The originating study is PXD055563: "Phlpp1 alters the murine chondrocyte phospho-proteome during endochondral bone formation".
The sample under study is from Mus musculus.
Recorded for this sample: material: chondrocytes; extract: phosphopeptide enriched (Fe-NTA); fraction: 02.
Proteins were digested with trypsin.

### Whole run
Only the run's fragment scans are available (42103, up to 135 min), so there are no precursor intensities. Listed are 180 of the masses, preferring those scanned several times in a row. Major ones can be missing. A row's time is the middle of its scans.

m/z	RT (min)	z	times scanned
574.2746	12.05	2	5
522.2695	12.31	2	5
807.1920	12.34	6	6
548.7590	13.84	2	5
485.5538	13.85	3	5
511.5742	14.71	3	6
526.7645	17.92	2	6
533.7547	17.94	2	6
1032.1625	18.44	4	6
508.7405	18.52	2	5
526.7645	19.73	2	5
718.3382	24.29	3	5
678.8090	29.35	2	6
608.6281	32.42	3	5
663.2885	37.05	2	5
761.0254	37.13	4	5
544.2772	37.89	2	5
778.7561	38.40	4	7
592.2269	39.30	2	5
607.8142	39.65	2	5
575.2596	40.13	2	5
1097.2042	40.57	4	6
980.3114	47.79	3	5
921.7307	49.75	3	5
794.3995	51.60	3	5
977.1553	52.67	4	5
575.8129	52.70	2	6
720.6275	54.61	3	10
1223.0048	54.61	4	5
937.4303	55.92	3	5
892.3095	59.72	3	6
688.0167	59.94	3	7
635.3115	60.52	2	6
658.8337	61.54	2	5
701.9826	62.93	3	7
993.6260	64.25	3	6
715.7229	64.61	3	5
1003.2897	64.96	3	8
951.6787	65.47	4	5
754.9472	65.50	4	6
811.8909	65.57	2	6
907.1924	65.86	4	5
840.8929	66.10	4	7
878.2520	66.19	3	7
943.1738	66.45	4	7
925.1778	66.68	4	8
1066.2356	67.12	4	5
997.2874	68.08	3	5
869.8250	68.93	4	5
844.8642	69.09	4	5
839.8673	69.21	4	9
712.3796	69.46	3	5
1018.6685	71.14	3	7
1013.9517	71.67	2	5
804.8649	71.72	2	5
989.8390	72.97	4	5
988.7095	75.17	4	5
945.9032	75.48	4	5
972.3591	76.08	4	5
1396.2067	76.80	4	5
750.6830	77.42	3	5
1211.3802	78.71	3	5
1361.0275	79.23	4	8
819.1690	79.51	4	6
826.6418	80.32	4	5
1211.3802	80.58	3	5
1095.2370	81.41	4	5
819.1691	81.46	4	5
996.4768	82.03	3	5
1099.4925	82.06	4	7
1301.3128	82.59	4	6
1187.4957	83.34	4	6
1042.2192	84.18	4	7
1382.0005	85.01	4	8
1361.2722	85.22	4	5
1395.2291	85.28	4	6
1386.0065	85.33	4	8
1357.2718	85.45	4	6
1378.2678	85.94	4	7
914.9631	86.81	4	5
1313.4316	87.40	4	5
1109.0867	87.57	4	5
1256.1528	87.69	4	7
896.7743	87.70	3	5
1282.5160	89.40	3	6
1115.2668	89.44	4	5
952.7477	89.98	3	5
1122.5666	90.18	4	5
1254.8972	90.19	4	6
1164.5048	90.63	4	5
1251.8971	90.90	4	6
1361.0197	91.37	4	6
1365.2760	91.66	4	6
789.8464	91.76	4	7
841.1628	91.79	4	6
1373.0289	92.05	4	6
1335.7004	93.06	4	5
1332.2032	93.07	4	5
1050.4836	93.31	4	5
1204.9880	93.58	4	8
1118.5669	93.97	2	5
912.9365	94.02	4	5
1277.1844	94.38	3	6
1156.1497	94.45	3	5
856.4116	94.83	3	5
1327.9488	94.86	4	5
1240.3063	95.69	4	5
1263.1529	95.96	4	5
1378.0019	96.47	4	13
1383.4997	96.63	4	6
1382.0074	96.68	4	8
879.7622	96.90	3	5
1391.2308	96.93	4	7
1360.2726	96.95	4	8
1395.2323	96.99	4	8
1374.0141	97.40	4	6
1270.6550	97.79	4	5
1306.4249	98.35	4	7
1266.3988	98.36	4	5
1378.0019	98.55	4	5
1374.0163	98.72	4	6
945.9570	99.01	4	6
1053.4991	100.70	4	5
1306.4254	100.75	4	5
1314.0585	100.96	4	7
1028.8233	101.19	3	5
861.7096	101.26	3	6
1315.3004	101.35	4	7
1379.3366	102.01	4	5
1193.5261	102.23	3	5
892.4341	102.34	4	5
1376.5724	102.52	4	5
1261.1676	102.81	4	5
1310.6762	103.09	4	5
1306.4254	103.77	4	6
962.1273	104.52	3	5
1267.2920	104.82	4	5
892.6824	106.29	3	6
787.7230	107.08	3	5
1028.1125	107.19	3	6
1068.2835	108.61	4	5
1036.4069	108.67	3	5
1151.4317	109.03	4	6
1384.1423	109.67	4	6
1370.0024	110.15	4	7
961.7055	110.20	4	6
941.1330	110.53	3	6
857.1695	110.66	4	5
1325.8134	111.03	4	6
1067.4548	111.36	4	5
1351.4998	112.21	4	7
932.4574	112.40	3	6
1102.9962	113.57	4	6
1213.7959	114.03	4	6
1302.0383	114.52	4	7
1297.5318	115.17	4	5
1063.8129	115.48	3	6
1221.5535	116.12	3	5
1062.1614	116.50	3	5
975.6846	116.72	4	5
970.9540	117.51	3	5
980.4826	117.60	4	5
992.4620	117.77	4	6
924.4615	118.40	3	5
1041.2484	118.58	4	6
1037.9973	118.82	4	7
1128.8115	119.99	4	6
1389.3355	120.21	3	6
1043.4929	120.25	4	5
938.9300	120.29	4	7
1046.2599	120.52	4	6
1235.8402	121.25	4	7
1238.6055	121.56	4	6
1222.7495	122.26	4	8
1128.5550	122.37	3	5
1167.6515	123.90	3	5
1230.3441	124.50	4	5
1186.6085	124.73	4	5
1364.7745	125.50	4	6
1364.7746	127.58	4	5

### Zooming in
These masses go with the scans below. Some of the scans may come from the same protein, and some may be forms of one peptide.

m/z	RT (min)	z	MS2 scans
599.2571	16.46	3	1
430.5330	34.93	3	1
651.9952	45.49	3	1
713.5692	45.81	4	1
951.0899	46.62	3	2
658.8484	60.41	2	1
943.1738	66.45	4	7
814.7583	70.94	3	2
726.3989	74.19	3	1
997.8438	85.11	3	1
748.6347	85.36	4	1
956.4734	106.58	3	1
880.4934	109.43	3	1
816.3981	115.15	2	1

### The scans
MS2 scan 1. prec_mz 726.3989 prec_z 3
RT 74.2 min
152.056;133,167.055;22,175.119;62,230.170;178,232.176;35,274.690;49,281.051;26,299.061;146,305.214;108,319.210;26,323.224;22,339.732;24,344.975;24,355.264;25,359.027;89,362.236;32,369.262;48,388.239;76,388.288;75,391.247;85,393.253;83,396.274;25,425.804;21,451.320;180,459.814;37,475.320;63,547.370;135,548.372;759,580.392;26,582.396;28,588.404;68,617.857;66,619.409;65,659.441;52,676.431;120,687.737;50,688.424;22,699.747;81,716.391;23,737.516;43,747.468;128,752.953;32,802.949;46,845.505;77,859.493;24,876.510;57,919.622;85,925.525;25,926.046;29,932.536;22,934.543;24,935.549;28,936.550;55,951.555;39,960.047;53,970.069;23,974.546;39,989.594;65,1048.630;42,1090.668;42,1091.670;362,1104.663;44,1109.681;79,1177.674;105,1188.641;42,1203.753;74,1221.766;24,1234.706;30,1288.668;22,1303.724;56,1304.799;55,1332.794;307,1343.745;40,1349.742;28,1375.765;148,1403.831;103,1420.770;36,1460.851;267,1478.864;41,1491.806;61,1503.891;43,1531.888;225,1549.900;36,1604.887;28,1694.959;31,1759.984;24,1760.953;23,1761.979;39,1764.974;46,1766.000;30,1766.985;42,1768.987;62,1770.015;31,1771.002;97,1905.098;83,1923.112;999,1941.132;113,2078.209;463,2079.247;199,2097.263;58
Explained peaks: [(175.119, "y(1)"), (339.732, "y(3)^2"), (396.274, "y(4)^2"), (362.236, "b(1)"), (475.320, "b(2)"), (588.404, "b(3)"), (659.441, "b(4)"), (845.505, "b(6)"), (974.546, "b(7)"), (1234.706, "y(9)-98"), (617.857, "y(9)-98^2"), (1349.742, "y(10)-98"), (1420.770, "y(11)-98"), (1491.806, "y(12)-98"), (1604.887, "y(13)-98"), (802.949, "y(13)-98^2"), (859.493, "y(14)-98^2"), (1288.668, "b(11)-98"), (1905.098, "b(14)-98"), (305.214, "tag ion")]
Potential peptides:
* (+304.21)-GILAADESTGS(+79.97)IAK(+304.21)R: 0.45
* (+304.21)-GILAADES(+79.97)TGSIAK(+304.21)R: 0.30
* (+304.21)-GILAADEST(+79.97)GSIAK(+304.21)R: 0.10
The fragments leave the site open.
Protein: Fructose-bisphosphate aldolase A (Aldoa, P05064)

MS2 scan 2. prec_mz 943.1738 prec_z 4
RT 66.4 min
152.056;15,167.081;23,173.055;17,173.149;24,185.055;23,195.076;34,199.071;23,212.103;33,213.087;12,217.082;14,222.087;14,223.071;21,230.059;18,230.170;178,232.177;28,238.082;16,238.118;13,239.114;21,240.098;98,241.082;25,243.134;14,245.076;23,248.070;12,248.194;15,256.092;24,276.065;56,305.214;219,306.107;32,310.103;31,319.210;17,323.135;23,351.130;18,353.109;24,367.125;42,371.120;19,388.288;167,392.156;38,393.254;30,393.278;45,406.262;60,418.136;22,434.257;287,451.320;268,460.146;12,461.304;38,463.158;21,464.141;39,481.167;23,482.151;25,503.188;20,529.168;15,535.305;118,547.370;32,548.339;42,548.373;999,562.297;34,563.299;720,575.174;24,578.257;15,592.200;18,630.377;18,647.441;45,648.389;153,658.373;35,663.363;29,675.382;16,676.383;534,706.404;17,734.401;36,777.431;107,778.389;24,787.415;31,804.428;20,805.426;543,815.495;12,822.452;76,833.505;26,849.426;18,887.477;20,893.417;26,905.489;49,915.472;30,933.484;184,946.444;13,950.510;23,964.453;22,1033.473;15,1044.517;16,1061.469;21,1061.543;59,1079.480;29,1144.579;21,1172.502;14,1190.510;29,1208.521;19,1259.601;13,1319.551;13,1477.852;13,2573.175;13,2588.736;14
Explained peaks: nothing assigned
Potential peptides: unassigned

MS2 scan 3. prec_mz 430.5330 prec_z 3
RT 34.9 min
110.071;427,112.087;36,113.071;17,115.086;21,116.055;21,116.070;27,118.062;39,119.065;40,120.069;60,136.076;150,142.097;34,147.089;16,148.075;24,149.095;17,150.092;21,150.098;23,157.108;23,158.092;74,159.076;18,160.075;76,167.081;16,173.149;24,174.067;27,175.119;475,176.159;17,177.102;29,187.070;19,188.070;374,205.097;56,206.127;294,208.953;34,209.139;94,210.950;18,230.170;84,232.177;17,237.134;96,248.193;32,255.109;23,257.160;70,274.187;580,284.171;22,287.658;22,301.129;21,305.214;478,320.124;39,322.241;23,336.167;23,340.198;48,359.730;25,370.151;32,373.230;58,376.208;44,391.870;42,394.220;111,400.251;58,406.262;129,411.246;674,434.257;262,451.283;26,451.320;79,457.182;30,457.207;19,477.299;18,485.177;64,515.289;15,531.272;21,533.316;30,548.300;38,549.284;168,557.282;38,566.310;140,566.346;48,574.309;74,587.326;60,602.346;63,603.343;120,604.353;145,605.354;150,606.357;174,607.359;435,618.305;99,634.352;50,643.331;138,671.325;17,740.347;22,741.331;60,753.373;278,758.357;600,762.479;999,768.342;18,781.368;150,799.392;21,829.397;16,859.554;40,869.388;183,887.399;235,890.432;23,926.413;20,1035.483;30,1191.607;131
Explained peaks: [(175.119, "y(1)"), (274.187, "y(2)"), (411.246, "y(3)"), (206.127, "y(3)^2"), (574.309, "y(4)"), (287.658, "y(4)^2"), (434.257, "b(1)"), (549.284, "b(2)"), (157.108, "y(1)-18"), (158.092, "y(1)-17"), (257.160, "y(2)-17"), (394.220, "y(3)-17"), (557.282, "y(4)-17"), (643.331, "y(5)-98"), (758.357, "y(6)-98"), (531.272, "b(2)-18"), (618.305, "b(3)-98"), (781.368, "b(4)-98"), (406.262, "a(1)"), (209.139, "internal-HV-28"), (237.134, "internal-HV"), (301.129, "internal-YH"), (110.071, "Imm-H"), (112.087, "Imm-R-17"), (136.076, "Imm-Y"), (305.214, "tag ion")]
Potential peptides:
* (+304.21)-EDS(+79.97)YHVR: 0.99
Protein: Secretory carrier-associated membrane protein (Gm45927, B2M0S2)

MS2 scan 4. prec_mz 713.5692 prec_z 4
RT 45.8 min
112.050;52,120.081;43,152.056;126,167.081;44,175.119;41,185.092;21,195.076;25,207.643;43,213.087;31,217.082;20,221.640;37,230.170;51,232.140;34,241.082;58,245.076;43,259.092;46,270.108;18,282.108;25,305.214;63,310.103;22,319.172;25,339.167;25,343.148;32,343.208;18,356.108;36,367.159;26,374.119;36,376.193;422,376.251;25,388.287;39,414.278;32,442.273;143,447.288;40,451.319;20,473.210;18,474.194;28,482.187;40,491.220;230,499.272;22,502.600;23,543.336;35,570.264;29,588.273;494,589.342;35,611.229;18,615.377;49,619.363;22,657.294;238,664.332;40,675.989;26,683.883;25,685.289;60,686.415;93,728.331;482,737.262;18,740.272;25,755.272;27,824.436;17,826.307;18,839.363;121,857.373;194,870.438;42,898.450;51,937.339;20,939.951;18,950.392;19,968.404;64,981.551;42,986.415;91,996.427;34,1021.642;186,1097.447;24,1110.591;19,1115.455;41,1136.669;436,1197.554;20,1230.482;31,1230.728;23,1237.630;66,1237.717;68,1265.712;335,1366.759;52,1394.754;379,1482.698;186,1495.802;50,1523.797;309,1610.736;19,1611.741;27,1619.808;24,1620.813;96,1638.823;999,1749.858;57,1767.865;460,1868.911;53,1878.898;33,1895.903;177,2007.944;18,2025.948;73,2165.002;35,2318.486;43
Explained peaks: [(175.119, "y(1)"), (232.140, "y(2)"), (319.172, "y(3)"), (376.193, "y(4)"), (491.220, "y(5)"), (588.273, "y(6)"), (755.272, "y(7)"), (826.307, "y(8)"), (442.273, "b(1)"), (221.640, "b(1)^2"), (589.342, "b(2)"), (1021.642, "b(3)"), (1136.669, "b(4)"), (1265.712, "b(5)"), (1394.754, "b(6)"), (1523.797, "b(7)"), (1638.823, "b(8)"), (1767.865, "b(9)"), (2025.948, "b(11)"), (675.989, "b(11)^3"), (473.210, "y(5)-18"), (474.194, "y(5)-17"), (570.264, "y(6)-18"), (657.294, "y(7)-98"), (737.262, "y(7)-18"), (728.331, "y(8)-98"), (857.373, "y(9)-98"), (937.339, "y(9)-18"), (986.415, "y(10)-98"), (1115.455, "y(11)-98"), (1230.482, "y(12)-98"), (1620.813, "b(8)-18"), (1749.858, "b(9)-18"), (1878.898, "b(10)-18"), (939.951, "b(10)-18^2"), (2007.944, "b(11)-18"), (414.278, "a(1)"), (1237.717, "a(5)"), (1366.759, "a(6)"), (1495.802, "a(7)"), (185.092, "internal-PD-28"), (213.087, "internal-PD"), (217.082, "internal-DE-28"), (241.082, "internal-EE-18"), (245.076, "internal-DE"), (259.092, "internal-EE"), (270.108, "internal-PDG"), (356.108, "internal-DEE-18"), (374.119, "internal-DEE"), (120.081, "Imm-F"), (305.214, "tag ion")]
Potential peptides:
* (+304.21)-HFK(+304.21)DEEEDEEEAS(+79.97)PDGSGR: 0.99
Protein: Zinc finger and BTB domain-containing protein 7A (Zbtb7a, O88939)

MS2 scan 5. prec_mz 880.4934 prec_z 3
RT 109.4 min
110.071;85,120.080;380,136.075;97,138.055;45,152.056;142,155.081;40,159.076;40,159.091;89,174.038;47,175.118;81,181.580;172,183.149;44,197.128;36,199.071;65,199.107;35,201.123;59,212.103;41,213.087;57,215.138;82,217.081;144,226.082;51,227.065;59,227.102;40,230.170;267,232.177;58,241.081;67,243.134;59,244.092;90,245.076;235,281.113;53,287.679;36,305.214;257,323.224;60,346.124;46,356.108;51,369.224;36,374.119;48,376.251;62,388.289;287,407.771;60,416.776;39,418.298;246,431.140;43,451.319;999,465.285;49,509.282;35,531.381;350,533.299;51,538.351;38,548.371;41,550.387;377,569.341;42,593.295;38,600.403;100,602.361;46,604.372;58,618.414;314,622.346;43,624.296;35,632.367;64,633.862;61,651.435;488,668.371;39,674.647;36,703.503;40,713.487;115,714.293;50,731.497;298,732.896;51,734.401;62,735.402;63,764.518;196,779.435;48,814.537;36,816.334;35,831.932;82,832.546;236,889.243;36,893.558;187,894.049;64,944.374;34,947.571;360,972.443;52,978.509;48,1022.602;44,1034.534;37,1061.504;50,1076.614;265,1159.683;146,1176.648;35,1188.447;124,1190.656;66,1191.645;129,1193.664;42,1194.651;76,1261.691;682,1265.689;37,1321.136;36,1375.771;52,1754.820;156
Explained peaks: [(451.319, "y(1)"), (550.387, "y(2)"), (651.435, "y(3)"), (764.518, "y(4)"), (893.558, "y(5)"), (1022.602, "y(6)"), (1194.651, "y(8)"), (1265.689, "y(9)"), (418.298, "b(1)"), (531.381, "b(2)"), (618.414, "b(3)"), (731.497, "b(4)"), (832.546, "b(5)"), (947.571, "b(6)"), (1076.614, "b(7)"), (1190.656, "b(8)"), (1261.691, "b(9)"), (1176.648, "y(8)-18"), (600.403, "b(3)-18"), (713.487, "b(4)-18"), (814.537, "b(5)-18"), (703.503, "a(4)"), (197.128, "internal-LT-18"), (199.071, "internal-TD-18"), (201.123, "internal-IS"), (215.138, "internal-LT"), (217.081, "internal-TD"), (226.082, "internal-EN-18"), (227.065, "internal-DE-18"), (243.134, "internal-EL"), (244.092, "internal-EN"), (245.076, "internal-DE"), (346.124, "internal-TDE"), (356.108, "internal-N(+0.98)EE-18"), (374.119, "internal-N(+0.98)EE"), (431.140, "internal-GN(+0.98)EE"), (305.214, "tag ion")]
Potential peptides:
* (+304.21)-LISLTDENALAGN(+0.98)EELTVK(+304.21): 0.95
Protein: Endoplasmin (Hsp90b1, P08113)

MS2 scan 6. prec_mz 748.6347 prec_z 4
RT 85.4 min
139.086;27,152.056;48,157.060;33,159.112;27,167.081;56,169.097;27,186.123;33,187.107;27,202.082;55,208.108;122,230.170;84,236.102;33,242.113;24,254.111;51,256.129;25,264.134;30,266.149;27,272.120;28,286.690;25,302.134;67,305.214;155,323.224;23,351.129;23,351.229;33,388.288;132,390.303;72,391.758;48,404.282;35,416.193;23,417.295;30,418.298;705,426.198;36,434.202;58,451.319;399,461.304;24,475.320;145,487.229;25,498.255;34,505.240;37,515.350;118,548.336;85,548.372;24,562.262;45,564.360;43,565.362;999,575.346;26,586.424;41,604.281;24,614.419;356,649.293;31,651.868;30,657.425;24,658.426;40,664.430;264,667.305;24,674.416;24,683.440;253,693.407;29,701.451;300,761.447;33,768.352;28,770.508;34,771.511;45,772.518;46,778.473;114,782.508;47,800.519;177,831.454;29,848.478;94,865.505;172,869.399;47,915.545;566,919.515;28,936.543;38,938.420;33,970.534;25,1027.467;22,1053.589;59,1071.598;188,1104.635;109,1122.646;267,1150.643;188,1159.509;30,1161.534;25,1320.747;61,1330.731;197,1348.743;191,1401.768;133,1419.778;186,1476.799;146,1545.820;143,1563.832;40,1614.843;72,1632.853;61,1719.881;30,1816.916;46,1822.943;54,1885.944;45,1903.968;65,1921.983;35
Explained peaks: [(451.319, "y(1)"), (565.362, "y(2)"), (664.430, "y(3)"), (778.473, "y(4)"), (865.505, "y(5)"), (936.543, "y(6)"), (1822.943, "y(16)"), (418.298, "b(1)"), (515.350, "b(2)"), (614.419, "b(3)"), (701.451, "b(4)"), (800.519, "b(5)"), (915.545, "b(6)"), (548.336, "y(2)-17"), (761.447, "y(4)-17"), (848.478, "y(5)-17"), (919.515, "y(6)-17"), (683.440, "b(4)-18"), (782.508, "b(5)-18"), (1071.598, "b(8)-98"), (390.303, "a(1)"), (586.424, "a(3)"), (159.112, "internal-VS-28"), (169.097, "internal-VS-18"), (187.107, "internal-VS"), (202.082, "internal-SN"), (302.134, "internal-SVD"), (498.255, "internal-PVSVD"), (305.214, "tag ion")]
Potential peptides:
* (+304.21)-LPVSVDSS(+79.97)PPTAGSSSTTASNVNK(+304.21): 0.75
* (+304.21)-LPVSVDS(+79.97)SPPTAGSSSTTASNVNK(+304.21): 0.15
The fragments leave the site open.
Protein: Girdin (Ccdc88a, Q5SNZ0)

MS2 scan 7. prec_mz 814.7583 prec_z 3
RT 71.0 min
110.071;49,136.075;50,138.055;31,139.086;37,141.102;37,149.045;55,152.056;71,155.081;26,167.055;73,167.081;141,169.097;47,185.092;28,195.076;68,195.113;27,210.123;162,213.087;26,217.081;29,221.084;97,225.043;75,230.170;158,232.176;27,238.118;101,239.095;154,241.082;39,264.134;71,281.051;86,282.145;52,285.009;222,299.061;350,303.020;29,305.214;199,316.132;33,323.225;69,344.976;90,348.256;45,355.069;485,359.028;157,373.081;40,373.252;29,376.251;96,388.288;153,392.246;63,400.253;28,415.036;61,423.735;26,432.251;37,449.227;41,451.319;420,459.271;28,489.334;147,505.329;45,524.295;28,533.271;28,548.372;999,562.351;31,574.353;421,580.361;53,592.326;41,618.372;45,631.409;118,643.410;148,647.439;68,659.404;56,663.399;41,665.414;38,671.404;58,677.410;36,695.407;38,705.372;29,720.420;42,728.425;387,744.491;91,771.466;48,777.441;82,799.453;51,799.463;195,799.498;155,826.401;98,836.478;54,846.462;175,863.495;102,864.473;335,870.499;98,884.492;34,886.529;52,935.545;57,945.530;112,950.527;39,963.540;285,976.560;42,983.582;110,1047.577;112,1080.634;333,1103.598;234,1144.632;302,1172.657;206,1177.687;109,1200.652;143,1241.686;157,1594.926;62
Explained peaks: [(451.319, "y(1)"), (548.372, "y(2)"), (695.407, "y(3)"), (863.495, "y(5)"), (432.251, "y(5)^2"), (950.527, "y(6)"), (1047.577, "y(7)"), (524.295, "y(7)^2"), (1144.632, "y(8)"), (1241.686, "y(9)"), (376.251, "b(1)"), (489.334, "b(2)"), (663.399, "b(4)"), (720.420, "b(5)"), (777.441, "b(6)"), (864.473, "b(7)"), (963.540, "b(8)"), (631.409, "y(3)-64"), (799.498, "y(5)-64"), (400.253, "y(5)-64^2"), (423.735, "y(5)-17^2"), (886.529, "y(6)-64"), (983.582, "y(7)-64"), (1080.634, "y(8)-64"), (1177.687, "y(9)-64"), (846.462, "b(7)-18"), (945.530, "b(8)-18"), (1103.598, "b(10)-98"), (1200.652, "b(11)-98"), (348.256, "a(1)"), (836.478, "a(7)"), (935.545, "a(8)"), (264.134, "internal-PPS-18"), (282.145, "internal-PPS"), (316.132, "internal-PAM(+15.99)"), (305.214, "tag ion")]
Potential peptides:
* (+304.21)-ALSSGGSVAS(+79.97)PPPSPAM(+15.99)PK(+304.21): 0.99
Protein: GRB10-interacting GYF protein 1 (Gigyf1, Q99MR1)

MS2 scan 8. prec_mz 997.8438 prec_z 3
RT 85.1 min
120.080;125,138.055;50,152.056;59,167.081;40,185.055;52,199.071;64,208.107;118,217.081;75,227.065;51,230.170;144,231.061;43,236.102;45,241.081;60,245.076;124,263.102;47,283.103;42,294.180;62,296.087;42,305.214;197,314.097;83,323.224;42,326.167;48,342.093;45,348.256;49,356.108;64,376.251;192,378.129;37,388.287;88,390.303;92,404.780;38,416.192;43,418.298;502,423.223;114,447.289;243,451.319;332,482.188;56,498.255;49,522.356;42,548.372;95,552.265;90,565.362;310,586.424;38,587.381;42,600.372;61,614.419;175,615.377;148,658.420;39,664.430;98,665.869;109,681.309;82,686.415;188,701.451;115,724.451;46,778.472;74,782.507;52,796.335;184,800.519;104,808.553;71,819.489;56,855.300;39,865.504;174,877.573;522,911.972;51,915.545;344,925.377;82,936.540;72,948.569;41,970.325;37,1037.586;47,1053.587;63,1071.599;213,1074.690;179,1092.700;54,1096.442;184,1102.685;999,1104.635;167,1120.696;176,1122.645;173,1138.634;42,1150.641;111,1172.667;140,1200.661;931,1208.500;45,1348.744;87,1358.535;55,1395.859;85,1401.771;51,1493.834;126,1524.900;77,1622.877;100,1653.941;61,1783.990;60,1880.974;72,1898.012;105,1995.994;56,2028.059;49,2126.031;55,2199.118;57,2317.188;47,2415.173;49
Explained peaks: [(451.319, "y(1)"), (565.362, "y(2)"), (664.430, "y(3)"), (778.472, "y(4)"), (865.504, "y(5)"), (936.540, "y(6)"), (1037.586, "y(7)"), (1138.634, "y(8)"), (911.972, "y(16)^2"), (418.298, "b(1)"), (614.419, "b(3)"), (701.451, "b(4)"), (800.519, "b(5)"), (915.545, "b(6)"), (782.507, "b(5)-18"), (1071.599, "b(8)-98"), (390.303, "a(1)"), (586.424, "a(3)"), (498.255, "internal-PVSVD"), (305.214, "tag ion")]
Potential peptides:
* (+304.21)-LPVSVDSS(+79.97)PPTAGSSSTTASNVNK(+304.21): 0.70
* (+304.21)-LPVSVDS(+79.97)SPPTAGSSSTTASNVNK(+304.21): 0.25
The fragments leave the site open.
Protein: Girdin (Ccdc88a, Q5SNZ0)

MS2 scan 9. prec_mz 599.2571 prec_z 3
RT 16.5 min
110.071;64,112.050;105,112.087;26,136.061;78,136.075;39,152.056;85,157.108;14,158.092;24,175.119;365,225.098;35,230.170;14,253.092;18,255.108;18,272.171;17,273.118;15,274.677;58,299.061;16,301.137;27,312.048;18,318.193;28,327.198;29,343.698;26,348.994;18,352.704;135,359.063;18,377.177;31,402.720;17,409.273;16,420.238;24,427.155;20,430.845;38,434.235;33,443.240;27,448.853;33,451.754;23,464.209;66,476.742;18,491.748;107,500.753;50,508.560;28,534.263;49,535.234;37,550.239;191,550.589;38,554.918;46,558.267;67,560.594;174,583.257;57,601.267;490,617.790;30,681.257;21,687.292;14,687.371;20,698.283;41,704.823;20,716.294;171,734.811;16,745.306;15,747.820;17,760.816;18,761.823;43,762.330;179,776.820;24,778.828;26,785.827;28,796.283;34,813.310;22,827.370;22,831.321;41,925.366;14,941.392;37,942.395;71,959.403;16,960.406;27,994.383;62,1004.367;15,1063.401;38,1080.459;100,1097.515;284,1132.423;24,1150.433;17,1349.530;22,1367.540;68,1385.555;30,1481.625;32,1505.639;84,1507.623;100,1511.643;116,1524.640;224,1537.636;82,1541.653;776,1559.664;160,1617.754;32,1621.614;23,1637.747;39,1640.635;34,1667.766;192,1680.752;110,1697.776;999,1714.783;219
Explained peaks: [(175.119, "y(1)"), (377.177, "y(3)"), (464.209, "y(4)"), (601.267, "y(5)"), (301.137, "y(5)^2"), (716.294, "y(6)"), (831.321, "y(7)"), (994.383, "y(8)"), (274.677, "b(2)^2"), (318.193, "b(3)^2"), (1080.459, "b(6)"), (157.108, "y(1)-18"), (158.092, "y(1)-17"), (273.118, "y(2)-17"), (583.257, "y(5)-18"), (698.283, "y(6)-18"), (813.310, "y(7)-18"), (1063.401, "y(9)-98"), (1150.433, "y(10)-98"), (352.704, "b(4)-98^2"), (434.235, "b(5)-98^2"), (491.748, "b(6)-98^2"), (1097.515, "b(7)-98"), (617.790, "b(8)-98^2"), (704.823, "b(10)-98^2"), (762.330, "b(11)-98^2"), (427.155, "internal-DHSS"), (110.071, "Imm-H"), (112.087, "Imm-R-17"), (136.075, "Imm-Y")]
Potential peptides:
* (+304.21)-SRSS(+79.97)YDDHSSDR: 0.95
Protein: Secretory carrier-associated membrane protein (Gm45927, B2M0S2)

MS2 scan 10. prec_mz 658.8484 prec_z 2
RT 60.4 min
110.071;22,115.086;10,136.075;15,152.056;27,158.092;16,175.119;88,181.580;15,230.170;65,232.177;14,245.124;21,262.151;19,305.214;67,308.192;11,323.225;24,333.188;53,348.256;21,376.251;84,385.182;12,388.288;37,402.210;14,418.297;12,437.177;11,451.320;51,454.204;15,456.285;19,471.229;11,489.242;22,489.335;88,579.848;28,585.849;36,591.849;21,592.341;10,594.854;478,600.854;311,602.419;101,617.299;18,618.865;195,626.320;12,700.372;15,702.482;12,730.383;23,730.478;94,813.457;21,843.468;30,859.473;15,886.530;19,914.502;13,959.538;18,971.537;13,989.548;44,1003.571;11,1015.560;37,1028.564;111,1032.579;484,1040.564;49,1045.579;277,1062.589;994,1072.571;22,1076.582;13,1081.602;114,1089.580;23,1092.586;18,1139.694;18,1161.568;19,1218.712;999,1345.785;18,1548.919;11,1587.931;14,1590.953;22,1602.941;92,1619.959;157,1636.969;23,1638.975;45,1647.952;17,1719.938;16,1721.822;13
Explained peaks: [(175.119, "y(1)"), (262.151, "y(2)"), (333.188, "y(3)"), (471.229, "y(8)^2"), (376.251, "b(1)"), (489.335, "b(2)"), (602.419, "b(3)"), (730.478, "b(4)"), (158.092, "y(1)-17"), (245.124, "y(2)-17"), (402.210, "y(4)-98"), (489.242, "y(5)-98"), (617.299, "y(6)-98"), (730.383, "y(7)-98"), (843.468, "y(8)-98"), (886.530, "b(6)-98"), (348.256, "a(1)"), (702.482, "a(4)"), (305.214, "tag ion")]
Potential peptides:
* (+304.21)-ALLQSS(+79.97)ASR: 0.75
* (+304.21)-ALLQS(+79.97)SASR: 0.15
The fragments leave the site open.
Protein: Proliferation-associated protein 2G4 (Pa2g4, P50580)

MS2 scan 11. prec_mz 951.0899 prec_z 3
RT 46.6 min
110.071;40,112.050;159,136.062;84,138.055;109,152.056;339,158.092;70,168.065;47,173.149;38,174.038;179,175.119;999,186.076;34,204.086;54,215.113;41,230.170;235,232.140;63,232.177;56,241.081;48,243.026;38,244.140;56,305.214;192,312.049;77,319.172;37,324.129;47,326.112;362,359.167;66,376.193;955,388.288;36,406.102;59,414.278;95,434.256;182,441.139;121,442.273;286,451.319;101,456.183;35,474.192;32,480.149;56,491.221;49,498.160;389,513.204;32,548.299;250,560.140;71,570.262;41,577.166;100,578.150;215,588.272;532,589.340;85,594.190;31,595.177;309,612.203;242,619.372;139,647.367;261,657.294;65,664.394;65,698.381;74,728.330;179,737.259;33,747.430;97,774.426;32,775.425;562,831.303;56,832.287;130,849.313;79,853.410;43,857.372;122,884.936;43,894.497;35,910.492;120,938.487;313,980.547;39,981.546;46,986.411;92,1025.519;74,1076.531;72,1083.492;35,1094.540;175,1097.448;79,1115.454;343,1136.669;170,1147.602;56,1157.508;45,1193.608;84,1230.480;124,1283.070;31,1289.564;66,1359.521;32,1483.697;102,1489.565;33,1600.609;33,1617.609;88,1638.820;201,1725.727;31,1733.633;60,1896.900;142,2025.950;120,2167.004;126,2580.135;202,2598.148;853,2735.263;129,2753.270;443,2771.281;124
Same neutral mass as scan 4, at another charge. The peaks in common include scan 4's b(8), b(11), y(1), y(2), y(3), y(4), y(5) and y(6).
Explained peaks: [(175.119, "y(1)"), (232.140, "y(2)"), (319.172, "y(3)"), (376.193, "y(4)"), (491.221, "y(5)"), (588.272, "y(6)"), (442.273, "b(1)"), (589.340, "b(2)"), (1136.669, "b(4)"), (1638.820, "b(8)"), (1896.900, "b(10)"), (2025.950, "b(11)"), (158.092, "y(1)-17"), (215.113, "y(2)-17"), (359.167, "y(4)-17"), (474.192, "y(5)-17"), (570.262, "y(6)-18"), (657.294, "y(7)-98"), (737.259, "y(7)-18"), (728.330, "y(8)-98"), (857.372, "y(9)-98"), (986.411, "y(10)-98"), (1115.454, "y(11)-98"), (1230.480, "y(12)-98"), (1359.521, "y(13)-98"), (1617.609, "y(15)-98"), (414.278, "a(1)"), (110.071, "Imm-H"), (305.214, "tag ion")]
Potential peptides:
* (+304.21)-HFK(+304.21)DEEEDEEEAS(+79.97)PDGSGR: 0.99
Protein: Zinc finger and BTB domain-containing protein 7A (Zbtb7a, O88939)

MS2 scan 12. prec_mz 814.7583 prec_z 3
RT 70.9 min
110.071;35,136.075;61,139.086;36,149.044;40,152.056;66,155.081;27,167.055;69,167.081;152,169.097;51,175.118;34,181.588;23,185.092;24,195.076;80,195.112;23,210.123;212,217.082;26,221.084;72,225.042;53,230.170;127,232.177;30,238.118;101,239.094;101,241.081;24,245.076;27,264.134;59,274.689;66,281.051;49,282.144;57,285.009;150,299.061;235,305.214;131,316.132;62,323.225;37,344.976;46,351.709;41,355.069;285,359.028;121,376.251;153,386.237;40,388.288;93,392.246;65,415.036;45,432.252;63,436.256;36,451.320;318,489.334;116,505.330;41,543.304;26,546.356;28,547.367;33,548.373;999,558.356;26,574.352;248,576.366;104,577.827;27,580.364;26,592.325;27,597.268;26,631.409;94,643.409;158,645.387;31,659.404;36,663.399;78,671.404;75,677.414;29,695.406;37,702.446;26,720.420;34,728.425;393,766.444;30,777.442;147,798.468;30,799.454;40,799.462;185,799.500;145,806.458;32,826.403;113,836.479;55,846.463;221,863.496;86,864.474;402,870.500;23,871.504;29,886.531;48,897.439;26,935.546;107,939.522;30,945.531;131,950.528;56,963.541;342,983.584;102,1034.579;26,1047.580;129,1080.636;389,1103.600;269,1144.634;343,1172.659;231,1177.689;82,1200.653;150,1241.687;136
Same precursor as scan 7 and at about the same time. The peaks in common include that scan's y(2), y(3), y(5), y(5)^2, y(6), y(7), y(8) and y(9).
Explained peaks: [(451.320, "y(1)"), (548.373, "y(2)"), (274.689, "y(2)^2"), (695.406, "y(3)"), (766.444, "y(4)"), (863.496, "y(5)"), (432.252, "y(5)^2"), (950.528, "y(6)"), (1047.580, "y(7)"), (1144.634, "y(8)"), (1241.687, "y(9)"), (376.251, "b(1)"), (489.334, "b(2)"), (576.366, "b(3)"), (663.399, "b(4)"), (720.420, "b(5)"), (777.442, "b(6)"), (864.474, "b(7)"), (963.541, "b(8)"), (1034.579, "b(9)"), (631.409, "y(3)-64"), (702.446, "y(4)-64"), (799.500, "y(5)-64"), (886.531, "y(6)-64"), (983.584, "y(7)-64"), (1080.636, "y(8)-64"), (1177.689, "y(9)-64"), (558.356, "b(3)-18"), (645.387, "b(4)-18"), (846.463, "b(7)-18"), (945.531, "b(8)-18"), (1103.600, "b(10)-98"), (1200.653, "b(11)-98"), (836.479, "a(7)"), (935.546, "a(8)"), (167.081, "internal-PS-18"), (169.097, "internal-PA"), (185.092, "internal-PS"), (195.112, "internal-PP"), (264.134, "internal-PPS-18"), (282.144, "internal-PPS"), (316.132, "internal-PAM(+15.99)"), (597.268, "internal-PPSPAM(+15.99)"), (305.214, "tag ion")]
Potential peptides:
* (+304.21)-ALSSGGSVAS(+79.97)PPPSPAM(+15.99)PK(+304.21): 0.99
Protein: GRB10-interacting GYF protein 1 (Gigyf1, Q99MR1)

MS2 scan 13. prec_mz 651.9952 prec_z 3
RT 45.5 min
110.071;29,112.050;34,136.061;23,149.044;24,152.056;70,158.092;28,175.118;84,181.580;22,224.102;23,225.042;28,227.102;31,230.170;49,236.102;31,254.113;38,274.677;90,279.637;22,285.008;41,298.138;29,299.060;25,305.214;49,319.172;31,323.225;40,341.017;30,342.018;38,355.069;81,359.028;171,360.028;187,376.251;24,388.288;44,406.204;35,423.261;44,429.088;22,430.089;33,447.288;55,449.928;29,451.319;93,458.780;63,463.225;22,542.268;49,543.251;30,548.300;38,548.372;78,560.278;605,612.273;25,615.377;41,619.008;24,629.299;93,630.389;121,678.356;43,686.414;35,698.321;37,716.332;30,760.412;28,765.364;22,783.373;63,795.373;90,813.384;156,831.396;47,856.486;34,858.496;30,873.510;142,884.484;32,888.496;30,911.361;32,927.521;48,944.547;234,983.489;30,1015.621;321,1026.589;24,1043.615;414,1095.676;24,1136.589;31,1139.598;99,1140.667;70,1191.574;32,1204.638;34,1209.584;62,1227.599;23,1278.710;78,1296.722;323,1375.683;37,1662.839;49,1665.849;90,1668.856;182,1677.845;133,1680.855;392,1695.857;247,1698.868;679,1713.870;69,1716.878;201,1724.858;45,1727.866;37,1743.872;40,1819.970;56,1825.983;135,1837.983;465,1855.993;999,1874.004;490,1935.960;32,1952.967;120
Explained peaks: [(175.118, "y(1)"), (319.172, "y(3)"), (406.204, "y(4)"), (463.225, "y(5)"), (560.278, "y(6)"), (911.361, "y(9)"), (274.677, "b(2)^2"), (873.510, "b(5)"), (944.547, "b(6)"), (1043.615, "b(7)"), (1140.667, "b(8)"), (158.092, "y(1)-17"), (542.268, "y(6)-18"), (543.251, "y(6)-17"), (629.299, "y(7)-98"), (716.332, "y(8)-98"), (813.384, "y(9)-98"), (983.489, "y(11)-98"), (1209.584, "y(13)-98"), (630.389, "b(3)-17"), (856.486, "b(5)-17"), (927.521, "b(6)-17"), (1026.589, "b(7)-17"), (1296.722, "b(10)-98"), (1015.621, "a(7)"), (298.138, "internal-PEA"), (305.214, "tag ion")]
Potential peptides:
* (+304.21)-SRVPEAVPSS(+79.97)PGSGSR: 0.95
Protein: Crystallin beta-gamma domain containing 1 (Crybg1, A0A0G2JG52)

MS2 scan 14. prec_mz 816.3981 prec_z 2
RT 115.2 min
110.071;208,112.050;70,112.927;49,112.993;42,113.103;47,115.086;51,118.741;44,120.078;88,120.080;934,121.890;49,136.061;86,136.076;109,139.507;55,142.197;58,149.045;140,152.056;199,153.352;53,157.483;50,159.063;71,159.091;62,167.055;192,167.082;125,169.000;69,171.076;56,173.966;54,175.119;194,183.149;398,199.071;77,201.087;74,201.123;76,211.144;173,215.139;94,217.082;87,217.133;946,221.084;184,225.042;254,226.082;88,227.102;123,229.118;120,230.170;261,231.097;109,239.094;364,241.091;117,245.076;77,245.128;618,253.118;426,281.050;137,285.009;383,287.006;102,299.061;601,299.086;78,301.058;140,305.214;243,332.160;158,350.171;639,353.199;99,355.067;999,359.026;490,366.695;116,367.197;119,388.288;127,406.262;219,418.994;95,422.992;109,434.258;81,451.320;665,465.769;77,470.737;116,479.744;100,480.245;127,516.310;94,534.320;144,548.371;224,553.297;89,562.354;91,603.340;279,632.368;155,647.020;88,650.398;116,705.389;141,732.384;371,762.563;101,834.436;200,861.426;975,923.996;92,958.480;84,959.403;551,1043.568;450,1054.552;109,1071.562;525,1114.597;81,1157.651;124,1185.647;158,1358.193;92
Explained peaks: [(253.118, "y(2)"), (350.171, "y(3)"), (406.262, "b(1)"), (534.320, "b(2)"), (959.403, "b(5)"), (332.160, "y(3)-18"), (516.310, "b(2)-18"), (603.340, "b(3)-98"), (732.384, "b(4)-98"), (861.426, "b(5)-98"), (958.480, "b(6)-98"), (1071.562, "b(7)-98"), (120.080, "Imm-F"), (305.214, "tag ion")]
Potential peptides:
* (+304.21)-TQS(+79.97)EEPLLPFS: 0.99
Protein: Pleckstrin homology domain-containing family A member 3 (Plekha3, Q9ERS4)

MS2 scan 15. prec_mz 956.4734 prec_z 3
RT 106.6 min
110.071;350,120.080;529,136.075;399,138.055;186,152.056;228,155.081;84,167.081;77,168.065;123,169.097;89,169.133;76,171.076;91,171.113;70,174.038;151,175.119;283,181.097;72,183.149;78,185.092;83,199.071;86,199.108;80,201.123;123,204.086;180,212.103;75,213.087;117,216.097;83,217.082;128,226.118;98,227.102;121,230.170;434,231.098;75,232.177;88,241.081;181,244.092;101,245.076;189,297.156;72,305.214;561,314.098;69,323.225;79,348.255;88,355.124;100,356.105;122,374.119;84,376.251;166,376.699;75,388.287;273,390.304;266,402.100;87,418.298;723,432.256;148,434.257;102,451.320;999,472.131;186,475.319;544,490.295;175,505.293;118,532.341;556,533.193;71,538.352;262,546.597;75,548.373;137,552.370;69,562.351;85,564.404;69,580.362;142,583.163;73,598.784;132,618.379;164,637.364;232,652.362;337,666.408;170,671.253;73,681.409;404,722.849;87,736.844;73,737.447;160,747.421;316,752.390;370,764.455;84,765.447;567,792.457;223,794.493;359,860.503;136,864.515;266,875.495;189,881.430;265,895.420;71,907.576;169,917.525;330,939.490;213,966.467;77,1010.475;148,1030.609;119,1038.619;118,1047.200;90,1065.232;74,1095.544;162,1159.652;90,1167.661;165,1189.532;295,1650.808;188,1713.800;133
Explained peaks: [(451.320, "y(1)"), (580.362, "y(2)"), (681.409, "y(3)"), (794.493, "y(4)"), (907.576, "y(5)"), (1038.619, "y(6)"), (1167.661, "y(7)"), (418.298, "b(1)"), (532.341, "b(2)"), (792.457, "b(4)"), (939.490, "b(5)"), (562.351, "y(2)-18"), (875.495, "b(5)-64"), (1095.544, "b(7)-98"), (390.304, "a(1)"), (110.071, "Imm-H"), (136.075, "Imm-Y"), (305.214, "tag ion")]
Potential peptides:
* (+304.21)-INPYM(+15.99)SS(+79.97)PC(+57.02)HIEMILTEK(+304.21): 0.65
* (+304.21)-INPYM(+15.99)S(+79.97)SPC(+57.02)HIEMILTEK(+304.21): 0.35
The fragments leave the site open.
Protein: Large ribosomal subunit protein uL22 (Rpl17, Q9CPR4)

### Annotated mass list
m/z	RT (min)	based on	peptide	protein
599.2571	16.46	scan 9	(+304.21)-SRSS(+79.97)YDDHSSDR	Secretory carrier-associated membrane protein (B2M0S2)
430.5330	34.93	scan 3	(+304.21)-EDS(+79.97)YHVR	Secretory carrier-associated membrane protein (B2M0S2)
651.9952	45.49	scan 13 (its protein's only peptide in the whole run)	(+304.21)-SRVPEAVPSS(+79.97)PGSGSR	Crybg1 (rests on one peptide)
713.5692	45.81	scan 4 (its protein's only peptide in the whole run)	(+304.21)-HFK(+304.21)DEEEDEEEAS(+79.97)PDGSGR	Zbtb7a (rests on one peptide)
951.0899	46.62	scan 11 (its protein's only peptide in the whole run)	(+304.21)-HFK(+304.21)DEEEDEEEAS(+79.97)PDGSGR	Zbtb7a (rests on one peptide)
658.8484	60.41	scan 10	(+304.21)-ALLQSS(+79.97)ASR (site uncertain)	Pa2g4
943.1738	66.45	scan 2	unlabelled	-
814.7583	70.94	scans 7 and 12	(+304.21)-ALSSGGSVAS(+79.97)PPPSPAM(+15.99)PK(+304.21)	Gigyf1
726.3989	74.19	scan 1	(+304.21)-GILAADESTGS(+79.97)IAK(+304.21)R (site uncertain)	Aldoa
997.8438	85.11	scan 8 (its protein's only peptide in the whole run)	(+304.21)-LPVSVDSS(+79.97)PPTAGSSSTTASNVNK(+304.21) (site uncertain)	Ccdc88a (rests on one peptide)
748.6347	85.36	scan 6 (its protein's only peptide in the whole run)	(+304.21)-LPVSVDSS(+79.97)PPTAGSSSTTASNVNK(+304.21) (site uncertain)	Ccdc88a (rests on one peptide)
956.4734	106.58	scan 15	(+304.21)-INPYM(+15.99)SS(+79.97)PC(+57.02)HIEMILTEK(+304.21) (site uncertain)	Rpl17
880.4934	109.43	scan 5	(+304.21)-LISLTDENALAGN(+0.98)EELTVK(+304.21)	Hsp90b1
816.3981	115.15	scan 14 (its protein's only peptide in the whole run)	(+304.21)-TQS(+79.97)EEPLLPFS	Plekha3 (rests on one peptide)

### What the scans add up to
- Scans 3 and 9: 2 peptides of Secretory carrier-associated membrane protein (Gm45927, B2M0S2). These scans cover residues 48-66 of its 766 residues.